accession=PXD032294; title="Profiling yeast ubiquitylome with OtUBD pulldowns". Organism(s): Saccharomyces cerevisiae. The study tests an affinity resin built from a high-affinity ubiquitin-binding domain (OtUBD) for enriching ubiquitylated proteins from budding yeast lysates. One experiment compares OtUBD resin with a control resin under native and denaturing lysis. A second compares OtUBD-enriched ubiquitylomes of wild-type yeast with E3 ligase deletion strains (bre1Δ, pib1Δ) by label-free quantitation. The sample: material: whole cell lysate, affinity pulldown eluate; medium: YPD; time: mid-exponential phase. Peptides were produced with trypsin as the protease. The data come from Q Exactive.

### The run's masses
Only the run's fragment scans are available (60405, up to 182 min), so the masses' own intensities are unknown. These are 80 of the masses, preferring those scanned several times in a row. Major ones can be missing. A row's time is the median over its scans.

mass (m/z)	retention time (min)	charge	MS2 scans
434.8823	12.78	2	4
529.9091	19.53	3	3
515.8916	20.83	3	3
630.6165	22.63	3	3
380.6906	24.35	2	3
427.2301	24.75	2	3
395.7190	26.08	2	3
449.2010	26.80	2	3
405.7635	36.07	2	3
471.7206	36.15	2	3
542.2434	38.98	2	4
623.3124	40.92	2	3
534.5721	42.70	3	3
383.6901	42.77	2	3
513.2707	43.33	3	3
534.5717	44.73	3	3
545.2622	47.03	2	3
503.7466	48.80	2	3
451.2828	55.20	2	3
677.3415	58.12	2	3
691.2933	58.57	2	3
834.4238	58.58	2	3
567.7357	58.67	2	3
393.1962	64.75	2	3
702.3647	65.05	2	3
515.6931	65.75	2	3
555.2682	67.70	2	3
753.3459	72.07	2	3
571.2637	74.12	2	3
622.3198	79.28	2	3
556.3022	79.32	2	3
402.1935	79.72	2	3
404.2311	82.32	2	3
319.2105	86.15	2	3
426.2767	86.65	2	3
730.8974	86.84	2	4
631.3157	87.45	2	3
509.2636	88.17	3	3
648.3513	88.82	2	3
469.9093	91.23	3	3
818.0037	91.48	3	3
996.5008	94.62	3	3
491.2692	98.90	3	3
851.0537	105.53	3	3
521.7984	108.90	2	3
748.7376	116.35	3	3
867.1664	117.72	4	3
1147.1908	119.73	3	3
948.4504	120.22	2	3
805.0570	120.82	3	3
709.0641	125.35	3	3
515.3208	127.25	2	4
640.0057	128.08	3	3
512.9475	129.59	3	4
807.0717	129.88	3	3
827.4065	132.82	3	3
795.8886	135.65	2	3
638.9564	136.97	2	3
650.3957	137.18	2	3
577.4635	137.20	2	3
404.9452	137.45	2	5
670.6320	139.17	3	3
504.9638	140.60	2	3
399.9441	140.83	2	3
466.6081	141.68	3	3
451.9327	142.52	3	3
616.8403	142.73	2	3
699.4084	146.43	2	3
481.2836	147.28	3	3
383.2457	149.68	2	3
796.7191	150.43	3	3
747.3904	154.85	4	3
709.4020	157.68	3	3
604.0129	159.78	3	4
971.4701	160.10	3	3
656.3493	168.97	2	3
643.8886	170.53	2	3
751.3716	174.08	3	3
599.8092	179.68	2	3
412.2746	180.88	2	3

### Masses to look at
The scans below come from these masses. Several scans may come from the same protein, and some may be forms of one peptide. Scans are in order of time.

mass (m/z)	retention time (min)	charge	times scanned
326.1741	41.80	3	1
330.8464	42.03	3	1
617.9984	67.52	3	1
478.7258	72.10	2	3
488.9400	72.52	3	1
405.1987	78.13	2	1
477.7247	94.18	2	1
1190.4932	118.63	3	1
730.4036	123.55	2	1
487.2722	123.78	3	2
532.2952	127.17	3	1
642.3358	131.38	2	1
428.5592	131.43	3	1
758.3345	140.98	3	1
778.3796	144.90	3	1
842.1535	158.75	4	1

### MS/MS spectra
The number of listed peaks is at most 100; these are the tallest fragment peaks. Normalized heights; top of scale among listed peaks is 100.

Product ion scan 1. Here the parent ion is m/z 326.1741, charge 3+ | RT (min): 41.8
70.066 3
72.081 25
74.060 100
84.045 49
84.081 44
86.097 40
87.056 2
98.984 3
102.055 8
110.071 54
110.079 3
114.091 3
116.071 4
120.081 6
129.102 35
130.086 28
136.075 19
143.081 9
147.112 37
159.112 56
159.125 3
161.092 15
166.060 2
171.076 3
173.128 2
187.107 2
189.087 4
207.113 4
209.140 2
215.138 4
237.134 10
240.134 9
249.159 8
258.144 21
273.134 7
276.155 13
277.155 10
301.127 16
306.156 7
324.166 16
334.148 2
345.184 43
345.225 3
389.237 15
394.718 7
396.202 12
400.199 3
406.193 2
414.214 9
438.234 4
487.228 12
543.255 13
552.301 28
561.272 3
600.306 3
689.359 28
Candidates, best first: {"TSVHYLEK": "99%"}
From: Importin subunit beta-4 (KAP123, P40069)
Matched peaks: 72.08 = imm V | 74.06 = y1(2+) | 84.05 = imm E-H2O | 84.08 = imm K-NH3 | 86.10 = imm L/I | 102.06 = imm E | 110.07 = imm H | 129.10 = y1-H2O | 130.09 = y1-NH3 | 136.08 = imm Y | 147.11 = y1 | 159.11 = internal SV-CO | 161.09 = a2 | 171.08 = b2-H2O | 187.11 = internal SV | 189.09 = b2 | 209.14 = internal VH-CO | 237.13 = internal VH | 249.16 = internal YL-CO | 258.14 = y2-H2O | 273.13 = internal HY-CO | 276.16 = y2 | 277.16 = internal YL | 301.13 = internal HY | 306.16 = internal SVH-H2O | 324.17 = internal SVH | 345.18 = y5(2+) | 389.24 = y3 | 394.72 = y6(2+) | 400.20 = internal VHY | 414.21 = internal HYL | 438.23 = y7(2+) | 487.23 = internal SVHY | 543.26 = internal HYLE | 552.30 = y4 | 689.36 = y5

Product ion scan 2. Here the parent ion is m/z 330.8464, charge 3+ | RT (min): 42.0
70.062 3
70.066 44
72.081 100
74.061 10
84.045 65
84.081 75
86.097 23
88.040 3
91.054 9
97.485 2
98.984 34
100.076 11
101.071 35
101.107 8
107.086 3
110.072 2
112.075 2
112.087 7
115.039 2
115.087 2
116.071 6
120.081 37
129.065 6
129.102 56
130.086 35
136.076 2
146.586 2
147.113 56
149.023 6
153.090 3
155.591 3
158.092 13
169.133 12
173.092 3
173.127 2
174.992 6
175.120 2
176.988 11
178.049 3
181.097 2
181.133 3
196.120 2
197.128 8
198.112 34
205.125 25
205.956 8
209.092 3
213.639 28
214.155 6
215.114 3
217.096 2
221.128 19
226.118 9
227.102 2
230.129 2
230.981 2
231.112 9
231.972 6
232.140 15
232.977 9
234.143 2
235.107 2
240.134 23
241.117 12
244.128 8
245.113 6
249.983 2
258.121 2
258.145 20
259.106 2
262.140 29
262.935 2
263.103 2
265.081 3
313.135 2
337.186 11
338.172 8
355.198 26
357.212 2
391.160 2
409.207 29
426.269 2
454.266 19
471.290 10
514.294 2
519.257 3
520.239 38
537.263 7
Candidates, best first: {"KEPVQFDK": "99%"}
From: Ribonucleoside-diphosphate reductase large chain 1 (RNR1, P21524) (or a close relative)
Matched peaks: 70.07 = imm P | 72.08 = imm V | 74.06 = y1(2+) | 84.05 = imm E-H2O | 84.08 = imm K-NH3 | 88.04 = imm D | 101.07 = imm Q | 101.11 = a1 | 120.08 = imm F | 129.10 = y1-H2O | 130.09 = y1-NH3 | 147.11 = y1 | 169.13 = internal PV-CO | 197.13 = internal PV | 209.09 = internal EP-H2O | 227.10 = internal EP | 235.11 = internal FD-CO | 240.13 = b2-H2O | 241.12 = b2-NH3 | 244.13 = y2-H2O | 245.11 = y2-NH3 | 258.15 = b2 | 262.14 = y2 | 263.10 = internal FD | 337.19 = b3-H2O | 338.17 = b3-NH3 | 355.20 = b3 | 391.16 = internal QFD | 409.21 = y3 | 426.27 = a4 | 454.27 = b4 | 519.26 = y4-H2O | 520.24 = y4-NH3 | 537.26 = y4

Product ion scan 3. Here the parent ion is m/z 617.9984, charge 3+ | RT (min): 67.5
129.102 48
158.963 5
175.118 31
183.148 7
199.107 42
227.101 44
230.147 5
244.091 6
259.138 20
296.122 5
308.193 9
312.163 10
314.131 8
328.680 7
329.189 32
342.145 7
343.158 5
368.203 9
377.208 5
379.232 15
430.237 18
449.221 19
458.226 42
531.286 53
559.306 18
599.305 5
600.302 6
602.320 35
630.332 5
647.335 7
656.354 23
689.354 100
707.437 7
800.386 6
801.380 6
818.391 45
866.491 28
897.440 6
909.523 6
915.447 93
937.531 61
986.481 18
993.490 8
Candidates, best first: {"TKVTEPPIAPESATTPGR": "98%"}
From: UV excision repair protein RAD23 (RAD23, P32628)
Matched peaks: 175.12 = y1 | 199.11 = internal TP | 227.10 = internal EP | 230.15 = b2 | 296.12 = internal PES-H2O | 308.19 = internal PPI | 312.16 = y3-NH3 | 314.13 = internal PES | 328.68 = b6(2+) | 329.19 = y3 | 368.20 = b7-H2O(2+) | 377.21 = b7(2+) | 379.23 = internal PPIA | 430.24 = y4 | 449.22 = y9-H2O(2+) | 458.23 = y9(2+) | 531.29 = y5 | 559.31 = b5 | 602.32 = y6 | 647.34 = y13(2+) | 656.35 = b6 | 689.35 = y7 | 800.39 = y8-H2O | 801.38 = y8-NH3 | 818.39 = y8 | 866.49 = b8 | 897.44 = y9-H2O | 915.45 = y9 | 937.53 = b9 | 986.48 = y10

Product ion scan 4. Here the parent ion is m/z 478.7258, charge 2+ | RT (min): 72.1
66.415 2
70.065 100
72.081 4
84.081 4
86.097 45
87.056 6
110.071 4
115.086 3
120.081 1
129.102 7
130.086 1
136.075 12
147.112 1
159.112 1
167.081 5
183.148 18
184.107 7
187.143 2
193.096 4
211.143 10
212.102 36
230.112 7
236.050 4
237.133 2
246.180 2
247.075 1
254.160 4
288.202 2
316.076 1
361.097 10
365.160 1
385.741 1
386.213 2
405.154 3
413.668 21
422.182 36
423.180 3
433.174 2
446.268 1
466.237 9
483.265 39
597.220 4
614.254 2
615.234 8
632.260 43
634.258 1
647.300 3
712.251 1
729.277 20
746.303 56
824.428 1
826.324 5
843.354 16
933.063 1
Candidates, best first: {"LPNC[+45.9877]PRPN": "99%"}
From: Large ribosomal subunit protein uL1A (RPL1A, P0CX43)
Matched peaks: 70.07 = imm P | 86.10 = imm L/I | 87.06 = imm N | 183.15 = a2 | 211.14 = b2 | 212.10 = y2-H2O | 230.11 = y2 | 254.16 = internal PR | 361.10 = internal PNC[+45.9877] | 386.21 = y3 | 413.67 = y7-NH3(2+) | 422.18 = y7(2+) | 466.24 = y4-NH3 | 483.27 = y4 | 614.25 = internal PNC[+45.9877]PR | 615.23 = y5-NH3 | 632.26 = y5 | 729.28 = y6-NH3 | 746.30 = y6 | 826.32 = y7-NH3 | 843.35 = y7

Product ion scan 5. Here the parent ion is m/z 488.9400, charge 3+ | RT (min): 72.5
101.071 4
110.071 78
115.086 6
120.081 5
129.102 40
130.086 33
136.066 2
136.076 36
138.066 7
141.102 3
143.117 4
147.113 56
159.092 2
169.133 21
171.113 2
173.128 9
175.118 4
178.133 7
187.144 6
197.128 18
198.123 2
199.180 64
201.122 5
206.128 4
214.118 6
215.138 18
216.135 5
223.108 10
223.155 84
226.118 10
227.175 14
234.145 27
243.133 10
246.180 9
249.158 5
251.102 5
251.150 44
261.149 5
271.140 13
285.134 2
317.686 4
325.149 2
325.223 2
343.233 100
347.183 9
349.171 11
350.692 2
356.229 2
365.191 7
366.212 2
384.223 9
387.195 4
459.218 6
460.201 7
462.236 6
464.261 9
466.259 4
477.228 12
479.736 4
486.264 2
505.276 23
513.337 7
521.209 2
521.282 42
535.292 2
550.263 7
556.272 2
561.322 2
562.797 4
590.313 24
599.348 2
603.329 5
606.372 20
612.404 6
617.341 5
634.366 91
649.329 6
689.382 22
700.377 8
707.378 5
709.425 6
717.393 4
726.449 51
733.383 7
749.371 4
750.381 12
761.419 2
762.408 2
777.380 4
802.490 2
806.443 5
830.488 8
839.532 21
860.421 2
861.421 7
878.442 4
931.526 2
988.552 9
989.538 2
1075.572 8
Candidates, best first: {"LIYSGK[+114.0429]VLQDSK": "90%"}
From: UV excision repair protein RAD23 (RAD23, P32628)
Matched peaks: 101.07 = imm Q | 129.10 = y1-H2O | 130.09 = y1-NH3 | 136.08 = imm Y | 147.11 = y1 | 199.18 = a2 | 216.14 = y2-H2O | 227.18 = b2 | 234.15 = y2 | 349.17 = y3 | 387.20 = internal SGK[+114.0429] | 459.22 = y4-H2O | 460.20 = y4-NH3 | 466.26 = y7(2+) | 477.23 = y4 | 486.26 = y8-NH3(2+) | 550.26 = internal YSGK[+114.0429] | 590.31 = y5 | 689.38 = y6 | 931.53 = y7 | 1075.57 = y9

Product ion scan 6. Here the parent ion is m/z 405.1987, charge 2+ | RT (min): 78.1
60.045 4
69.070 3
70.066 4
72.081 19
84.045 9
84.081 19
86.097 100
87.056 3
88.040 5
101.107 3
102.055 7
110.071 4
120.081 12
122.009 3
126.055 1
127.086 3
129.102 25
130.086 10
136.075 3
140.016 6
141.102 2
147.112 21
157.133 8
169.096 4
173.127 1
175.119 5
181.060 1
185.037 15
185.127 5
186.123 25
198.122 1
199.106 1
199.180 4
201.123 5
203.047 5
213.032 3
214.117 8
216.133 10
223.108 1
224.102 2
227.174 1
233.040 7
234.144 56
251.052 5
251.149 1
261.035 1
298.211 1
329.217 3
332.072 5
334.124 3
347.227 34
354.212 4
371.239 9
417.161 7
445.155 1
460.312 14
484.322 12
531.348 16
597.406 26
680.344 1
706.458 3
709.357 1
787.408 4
Candidates, best first: {"EC[+45.9877]ALISK": "99%"}
From: Ribonucleoside-diphosphate reductase large chain 1 (RNR1, P21524)
Matched peaks: 60.05 = imm S | 84.05 = imm E-H2O | 84.08 = imm K-NH3 | 86.10 = imm L/I | 101.11 = imm K | 102.06 = a1 | 129.10 = y1-H2O | 130.09 = y1-NH3 | 147.11 = y1 | 157.13 = internal AL-CO | 173.13 = internal IS-CO | 185.13 = internal AL | 199.18 = internal LI-CO | 201.12 = internal IS | 216.13 = y2-H2O | 227.17 = internal LI | 234.14 = y2 | 251.05 = a2 | 261.04 = b2-H2O | 298.21 = internal ALI | 329.22 = y3-H2O | 332.07 = b3-H2O | 334.12 = internal C[+45.9877]AL | 347.23 = y3 | 445.16 = b4-H2O | 460.31 = y4 | 531.35 = y5 | 680.34 = y6

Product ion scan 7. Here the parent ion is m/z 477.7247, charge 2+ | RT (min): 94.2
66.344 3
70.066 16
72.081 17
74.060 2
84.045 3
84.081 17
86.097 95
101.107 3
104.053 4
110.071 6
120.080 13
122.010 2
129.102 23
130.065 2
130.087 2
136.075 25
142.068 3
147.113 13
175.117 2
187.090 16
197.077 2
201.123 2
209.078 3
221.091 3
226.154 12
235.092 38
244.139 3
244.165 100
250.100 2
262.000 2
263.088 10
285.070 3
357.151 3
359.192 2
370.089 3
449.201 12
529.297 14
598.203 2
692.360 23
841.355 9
Candidates, best first: {"LC[+45.9877]YGLDPK": "99%"}
From: Ribonucleoside-diphosphate reductase large chain 1 (RNR1, P21524)
Matched peaks: 70.07 = imm P | 84.08 = imm K-NH3 | 86.10 = imm L/I | 101.11 = imm K | 129.10 = y1-H2O | 130.09 = y1-NH3 | 136.08 = imm Y | 147.11 = y1 | 221.09 = internal YG | 226.15 = y2-H2O | 235.09 = a2 | 244.17 = y2 | 263.09 = b2 | 359.19 = y3 | 370.09 = internal C[+45.9877]YG | 449.20 = internal YGLD | 529.30 = y5 | 692.36 = y6 | 841.36 = y7

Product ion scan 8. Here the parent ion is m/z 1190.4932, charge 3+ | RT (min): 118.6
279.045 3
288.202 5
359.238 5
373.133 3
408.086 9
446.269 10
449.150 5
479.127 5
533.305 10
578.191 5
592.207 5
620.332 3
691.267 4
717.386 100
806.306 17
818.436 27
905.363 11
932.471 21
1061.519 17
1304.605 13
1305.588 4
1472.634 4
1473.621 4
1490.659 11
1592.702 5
Candidates, best first: {"VAC[+45.9877]EEIDVDDELNNEDETGENEENTPSSSAIR": "99%"}
From: Importin subunit beta-4 (KAP123, P40069)
Matched peaks: 279.05 = internal C[+45.9877]E | 288.20 = y2 | 359.24 = y3 | 373.13 = internal ENE | 408.09 = internal C[+45.9877]EE | 446.27 = y4 | 449.15 = b4 | 479.13 = internal AC[+45.9877]EE | 533.31 = y5 | 578.19 = b5 | 620.33 = y6 | 691.27 = b6 | 717.39 = y7 | 806.31 = b7 | 818.44 = y8 | 905.36 = b8 | 932.47 = y9 | 1061.52 = y10 | 1304.61 = y12 | 1472.63 = y14-H2O | 1473.62 = y14-NH3 | 1490.66 = y14

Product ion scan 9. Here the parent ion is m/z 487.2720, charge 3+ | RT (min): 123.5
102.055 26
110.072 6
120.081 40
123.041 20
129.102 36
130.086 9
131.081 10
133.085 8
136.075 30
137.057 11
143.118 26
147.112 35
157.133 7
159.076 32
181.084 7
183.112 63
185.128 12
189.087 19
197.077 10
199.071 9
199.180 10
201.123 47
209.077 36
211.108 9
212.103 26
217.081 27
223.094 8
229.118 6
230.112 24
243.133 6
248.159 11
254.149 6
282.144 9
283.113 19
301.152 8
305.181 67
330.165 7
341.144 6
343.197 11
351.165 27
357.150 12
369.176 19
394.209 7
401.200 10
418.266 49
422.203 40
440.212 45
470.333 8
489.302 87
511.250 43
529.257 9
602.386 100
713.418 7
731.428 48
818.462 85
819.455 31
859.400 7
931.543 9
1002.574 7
Candidates, best first: {"EVASAALSELALGTK": "99%"}
From: Importin subunit beta-4 (KAP123, P40069)
Matched peaks: 102.06 = a1 | 129.10 = y1-H2O | 130.09 = y1-NH3 | 131.08 = internal AS-CO | 147.11 = y1 | 157.13 = internal AL-CO | 159.08 = internal AS | 185.13 = internal AL | 189.09 = internal SE-CO | 199.07 = internal SE-H2O | 201.12 = a2 | 211.11 = b2-H2O | 212.10 = internal ASA-H2O | 217.08 = internal SE | 229.12 = b2 | 230.11 = internal ASA | 243.13 = internal EL | 248.16 = y2 | 282.14 = b3-H2O | 301.15 = internal ASAA | 305.18 = y3 | 330.17 = internal LSE | 343.20 = internal SAAL | 369.18 = b4-H2O | 401.20 = internal ALSE | 418.27 = y4 | 440.21 = b5-H2O | 489.30 = y5 | 511.25 = b6-H2O | 529.26 = b6 | 602.39 = y6 | 713.42 = y7-H2O | 731.43 = y7 | 818.46 = y8 | 931.54 = y9 | 1002.57 = y10

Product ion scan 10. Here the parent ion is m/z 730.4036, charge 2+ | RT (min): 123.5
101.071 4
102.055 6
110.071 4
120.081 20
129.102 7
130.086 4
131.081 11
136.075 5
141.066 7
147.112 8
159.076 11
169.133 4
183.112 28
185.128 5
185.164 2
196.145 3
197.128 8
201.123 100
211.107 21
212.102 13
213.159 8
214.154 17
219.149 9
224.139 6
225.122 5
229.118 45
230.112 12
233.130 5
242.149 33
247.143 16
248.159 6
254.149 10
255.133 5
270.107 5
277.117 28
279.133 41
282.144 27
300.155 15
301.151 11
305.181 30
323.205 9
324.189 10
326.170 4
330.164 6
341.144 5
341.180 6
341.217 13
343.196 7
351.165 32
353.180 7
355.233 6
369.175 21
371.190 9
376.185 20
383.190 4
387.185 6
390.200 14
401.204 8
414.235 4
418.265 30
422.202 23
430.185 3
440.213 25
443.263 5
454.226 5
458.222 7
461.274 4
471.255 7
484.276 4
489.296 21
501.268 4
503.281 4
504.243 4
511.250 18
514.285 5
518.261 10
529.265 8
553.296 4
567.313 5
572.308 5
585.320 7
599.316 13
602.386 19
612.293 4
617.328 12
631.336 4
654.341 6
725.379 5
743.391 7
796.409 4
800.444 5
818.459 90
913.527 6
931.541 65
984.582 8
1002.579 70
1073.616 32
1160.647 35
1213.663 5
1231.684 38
The same neutral mass as scan 9, at another charge and at about the same time. Recurring here: scan 9's y2, y3, y4, y5, y6, y8, y9 and y10.
Candidates, best first: {"EVASAALSELALGTK": "99%"}
From: Importin subunit beta-4 (KAP123, P40069)
Matched peaks: 102.06 = a1 | 129.10 = y1-H2O | 130.09 = y1-NH3 | 131.08 = internal AS-CO | 141.07 = internal AS-H2O | 147.11 = y1 | 159.08 = internal AS | 185.13 = internal AL | 201.12 = a2 | 211.11 = b2-H2O | 212.10 = internal ASA-H2O | 229.12 = b2 | 230.11 = internal ASA | 242.15 = internal ALG | 248.16 = y2 | 282.14 = b3-H2O | 300.16 = b3 | 301.15 = internal ASAA | 305.18 = y3 | 330.16 = internal LSE | 343.20 = internal SAAL | 355.23 = internal LALG | 369.18 = b4-H2O | 387.19 = b4 | 401.20 = internal ALSE | 418.27 = y4 | 440.21 = b5-H2O | 458.22 = b5 | 489.30 = y5 | 501.27 = a6 | 511.25 = b6-H2O | 529.27 = b6 | 572.31 = y12-NH3(2+) | 602.39 = y6 | 800.44 = y8-H2O | 818.46 = y8 | 913.53 = y9-H2O | 931.54 = y9 | 1002.58 = y10 | 1073.62 = y11 | 1160.65 = y12 | 1213.66 = y13-H2O | 1231.68 = y13

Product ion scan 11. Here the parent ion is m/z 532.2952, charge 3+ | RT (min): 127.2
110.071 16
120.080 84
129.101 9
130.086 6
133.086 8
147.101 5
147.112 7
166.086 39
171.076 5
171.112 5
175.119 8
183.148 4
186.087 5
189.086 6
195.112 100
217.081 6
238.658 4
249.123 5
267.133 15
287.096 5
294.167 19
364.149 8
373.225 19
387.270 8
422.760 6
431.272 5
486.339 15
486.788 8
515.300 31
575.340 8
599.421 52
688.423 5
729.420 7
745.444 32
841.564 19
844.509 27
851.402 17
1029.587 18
Candidates, best first: {"HRPIALGVQGLADTF": "99%"}
From: Ribonucleoside-diphosphate reductase large chain 1 (RNR1, P21524)
Matched peaks: 110.07 = imm H | 120.08 = imm F | 166.09 = y1 | 171.11 = internal LG | 186.09 = internal QG | 189.09 = internal DT-CO | 217.08 = internal DT | 249.12 = y2-H2O | 267.13 = y2 | 294.17 = b2 | 364.15 = y3-H2O | 373.23 = b7(2+) | 422.76 = b8(2+) | 486.79 = b9(2+) | 515.30 = b10(2+) | 575.34 = b5 | 688.42 = b6 | 745.44 = b7 | 844.51 = b8 | 1029.59 = b10

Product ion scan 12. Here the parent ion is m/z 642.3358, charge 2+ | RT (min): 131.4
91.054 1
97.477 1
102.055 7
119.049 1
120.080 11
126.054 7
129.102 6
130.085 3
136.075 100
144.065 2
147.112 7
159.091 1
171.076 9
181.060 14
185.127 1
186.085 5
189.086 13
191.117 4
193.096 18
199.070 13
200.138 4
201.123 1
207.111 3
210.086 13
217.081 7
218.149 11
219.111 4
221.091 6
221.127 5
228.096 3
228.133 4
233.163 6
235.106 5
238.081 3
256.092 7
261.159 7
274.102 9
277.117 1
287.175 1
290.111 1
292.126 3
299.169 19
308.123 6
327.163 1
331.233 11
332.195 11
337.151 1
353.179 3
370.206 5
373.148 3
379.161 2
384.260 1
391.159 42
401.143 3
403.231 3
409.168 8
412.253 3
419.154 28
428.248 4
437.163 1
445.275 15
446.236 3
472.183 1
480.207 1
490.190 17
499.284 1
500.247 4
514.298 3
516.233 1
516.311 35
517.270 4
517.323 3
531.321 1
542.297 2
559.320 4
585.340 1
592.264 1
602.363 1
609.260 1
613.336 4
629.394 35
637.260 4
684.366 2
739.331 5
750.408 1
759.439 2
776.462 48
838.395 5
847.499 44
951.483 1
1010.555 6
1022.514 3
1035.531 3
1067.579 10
Candidates, best first: {"ESGYAFIANLAK": "99%"}
From: Importin subunit beta-4 (KAP123, P40069)
Matched peaks: 102.06 = a1 | 120.08 = imm F | 129.10 = y1-H2O | 130.09 = y1-NH3 | 136.08 = imm Y | 147.11 = y1 | 185.13 = internal IA | 186.09 = internal AN | 189.09 = a2 | 191.12 = internal AF-CO | 193.10 = internal GY-CO | 199.07 = b2-H2O | 200.14 = y2-H2O | 201.12 = y2-NH3 | 207.11 = internal YA-CO | 217.08 = b2 | 218.15 = y2 | 219.11 = internal AF | 221.09 = internal GY | 228.13 = internal NL | 233.16 = internal FI-CO | 235.11 = internal YA | 256.09 = b3-H2O | 261.16 = internal FI | 274.10 = b3 | 290.11 = internal SGY-H2O | 292.13 = internal GYA | 299.17 = internal IAN | 308.12 = internal SGY | 331.23 = y3 | 332.20 = internal AFI | 370.21 = internal ANLA | 379.16 = internal SGYA | 403.23 = internal AFIA | 409.17 = a4 | 412.25 = internal IANL | 419.15 = b4-H2O | 428.25 = y4-NH3 | 437.16 = b4 | 445.28 = y4 | 446.24 = internal FIAN | 490.19 = b5-H2O | 499.28 = y5-NH3 | 516.31 = y5 | 629.39 = y6 | 637.26 = b6-H2O | 759.44 = y7-NH3 | 776.46 = y7 | 847.50 = y8 | 1010.56 = y9 | 1067.58 = y10

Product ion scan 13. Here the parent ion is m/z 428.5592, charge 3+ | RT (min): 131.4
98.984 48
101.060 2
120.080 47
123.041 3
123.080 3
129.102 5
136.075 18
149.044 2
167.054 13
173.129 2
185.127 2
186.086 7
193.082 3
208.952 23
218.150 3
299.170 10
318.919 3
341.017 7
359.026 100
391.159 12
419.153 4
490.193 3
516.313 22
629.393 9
The same neutral mass as scan 12, in a different charge state and at about the same time. The peaks in common include that scan's y2, y5 and y6.
Candidates, best first: {"ESGYAFIANLAK": "90%"}
From: Importin subunit beta-4 (KAP123, P40069)
Matched peaks: 120.08 = imm F | 129.10 = y1-H2O | 136.08 = imm Y | 218.15 = y2 | 299.17 = internal IAN | 419.15 = b4-H2O | 490.19 = b5-H2O | 516.31 = y5 | 629.39 = y6

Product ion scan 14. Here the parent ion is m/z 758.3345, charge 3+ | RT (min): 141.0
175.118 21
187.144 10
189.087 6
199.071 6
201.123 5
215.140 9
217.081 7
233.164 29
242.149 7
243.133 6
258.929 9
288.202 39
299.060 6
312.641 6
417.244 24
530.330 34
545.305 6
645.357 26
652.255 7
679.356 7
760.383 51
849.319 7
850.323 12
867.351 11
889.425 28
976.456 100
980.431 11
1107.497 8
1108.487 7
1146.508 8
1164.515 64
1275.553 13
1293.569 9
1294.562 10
Candidates, best first: {"FIQNC[+45.9877]SQIEGMSEDDIELR": "99%"}
From: Importin subunit beta-4 (KAP123, P40069)
Matched peaks: 175.12 = y1 | 189.09 = internal SE-CO | 199.07 = internal SE-H2O | 215.14 = internal IE-CO | 217.08 = internal SE | 233.16 = a2 | 242.15 = internal IQ | 243.13 = internal IE | 288.20 = y2 | 417.24 = y3 | 530.33 = y4 | 645.36 = y5 | 652.26 = b5 | 760.38 = y6 | 850.32 = b7-NH3 | 867.35 = b7 | 889.43 = y7 | 976.46 = y8 | 980.43 = b8 | 1107.50 = y9 | 1146.51 = y10-H2O | 1164.52 = y10 | 1275.55 = y11-H2O | 1293.57 = y11 | 1294.56 = y11+i

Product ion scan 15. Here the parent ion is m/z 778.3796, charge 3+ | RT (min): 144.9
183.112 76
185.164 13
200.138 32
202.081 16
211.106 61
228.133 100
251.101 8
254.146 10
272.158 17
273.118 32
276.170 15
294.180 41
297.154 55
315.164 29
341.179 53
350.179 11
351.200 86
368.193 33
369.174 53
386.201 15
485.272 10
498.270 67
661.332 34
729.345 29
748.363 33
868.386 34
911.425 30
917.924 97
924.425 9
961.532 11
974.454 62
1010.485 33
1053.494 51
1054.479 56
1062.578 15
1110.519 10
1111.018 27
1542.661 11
Candidates, best first: {"LNSAIVYDRDFQYSYFGFK": "99%"}
From: Ribonucleoside-diphosphate reductase large chain 1 (RNR1, P21524)
Matched peaks: 200.14 = a2 | 202.08 = internal NS | 211.11 = b2-NH3 | 228.13 = b2 | 251.10 = internal YS | 254.15 = internal SAI-H2O | 272.16 = internal SAI | 273.12 = internal NSA | 276.17 = y2-H2O | 294.18 = y2 | 297.15 = b3-H2O | 315.16 = b3 | 351.20 = y3 | 368.19 = b4-H2O | 369.17 = b4-NH3 | 386.20 = b4 | 498.27 = y4 | 661.33 = y5 | 729.35 = y11(2+) | 748.36 = y6 | 868.39 = y13(2+) | 911.43 = y7 | 917.92 = y14(2+) | 974.45 = y15(2+) | 1053.49 = y17(2+) | 1110.52 = y18(2+)

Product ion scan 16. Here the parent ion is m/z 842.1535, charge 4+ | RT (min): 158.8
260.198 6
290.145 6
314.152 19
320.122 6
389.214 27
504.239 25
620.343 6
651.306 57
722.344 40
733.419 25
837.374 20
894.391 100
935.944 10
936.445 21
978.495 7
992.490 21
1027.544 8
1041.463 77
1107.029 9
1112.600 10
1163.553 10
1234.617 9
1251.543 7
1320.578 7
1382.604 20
Candidates, best first: {"RFSGSLKLPNC[+45.9877]PRPNM[+15.9949]SIC[+45.9877]IFGDAFDVDR isolated at M+2": "80%"}
From: Large ribosomal subunit protein uL1A (RPL1A, P0CX43), if the peptide is right
Matched peaks: 290.15 = y2 | 320.12 = internal FGD | 389.21 = y3 | 504.24 = y4 | 651.31 = y5 | 722.34 = y6 | 837.37 = y7 | 894.39 = y8 | 1041.46 = y9

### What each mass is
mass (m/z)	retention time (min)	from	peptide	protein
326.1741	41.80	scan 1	TSVHYLEK	KAP123
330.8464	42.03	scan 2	KEPVQFDK	RNR1 (or a close relative)
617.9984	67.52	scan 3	TKVTEPPIAPESATTPGR	RAD23
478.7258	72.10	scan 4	LPNC[+45.9877]PRPN	RPL1A
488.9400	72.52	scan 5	LIYSGK[+114.0429]VLQDSK	RAD23
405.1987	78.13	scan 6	EC[+45.9877]ALISK	RNR1
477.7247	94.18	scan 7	LC[+45.9877]YGLDPK	RNR1
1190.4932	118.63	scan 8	VAC[+45.9877]EEIDVDDELNNEDETGENEENTPSSSAIR	KAP123
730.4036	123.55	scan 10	EVASAALSELALGTK	KAP123
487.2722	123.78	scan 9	EVASAALSELALGTK	KAP123
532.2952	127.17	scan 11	HRPIALGVQGLADTF	RNR1
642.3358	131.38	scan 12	ESGYAFIANLAK	KAP123
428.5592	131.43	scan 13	ESGYAFIANLAK	KAP123
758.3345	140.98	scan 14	FIQNC[+45.9877]SQIEGMSEDDIELR	KAP123
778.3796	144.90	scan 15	LNSAIVYDRDFQYSYFGFK	RNR1
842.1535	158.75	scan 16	RFSGSLKLPNC[+45.9877]PRPNM[+15.9949]SIC[+45.9877]IFGDAFDVDR isolated at M+2 (uncertain)	RPL1A, if the peptide is right

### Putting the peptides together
- Scans 1, 8, 9, 10, 12, 13 and 14: 5 peptides of Importin subunit beta-4 (KAP123, P40069). These scans cover residues 308-339, 523-549, 592-603 and 667-681 of its 1113 residues.
- Scans 2, 6, 7, 11 and 15: 5 peptides of Ribonucleoside-diphosphate reductase large chain 1 (RNR1, P21524). These scans cover residues 10-17, 25-32, 131-149, 237-243 and 502-516 of its 888 residues. 1 of the peptides could also come from a close relative.
- Scans 3 and 5: 2 peptides of UV excision repair protein RAD23 (RAD23, P32628). These scans cover residues 44-55 and 80-97 of its 398 residues.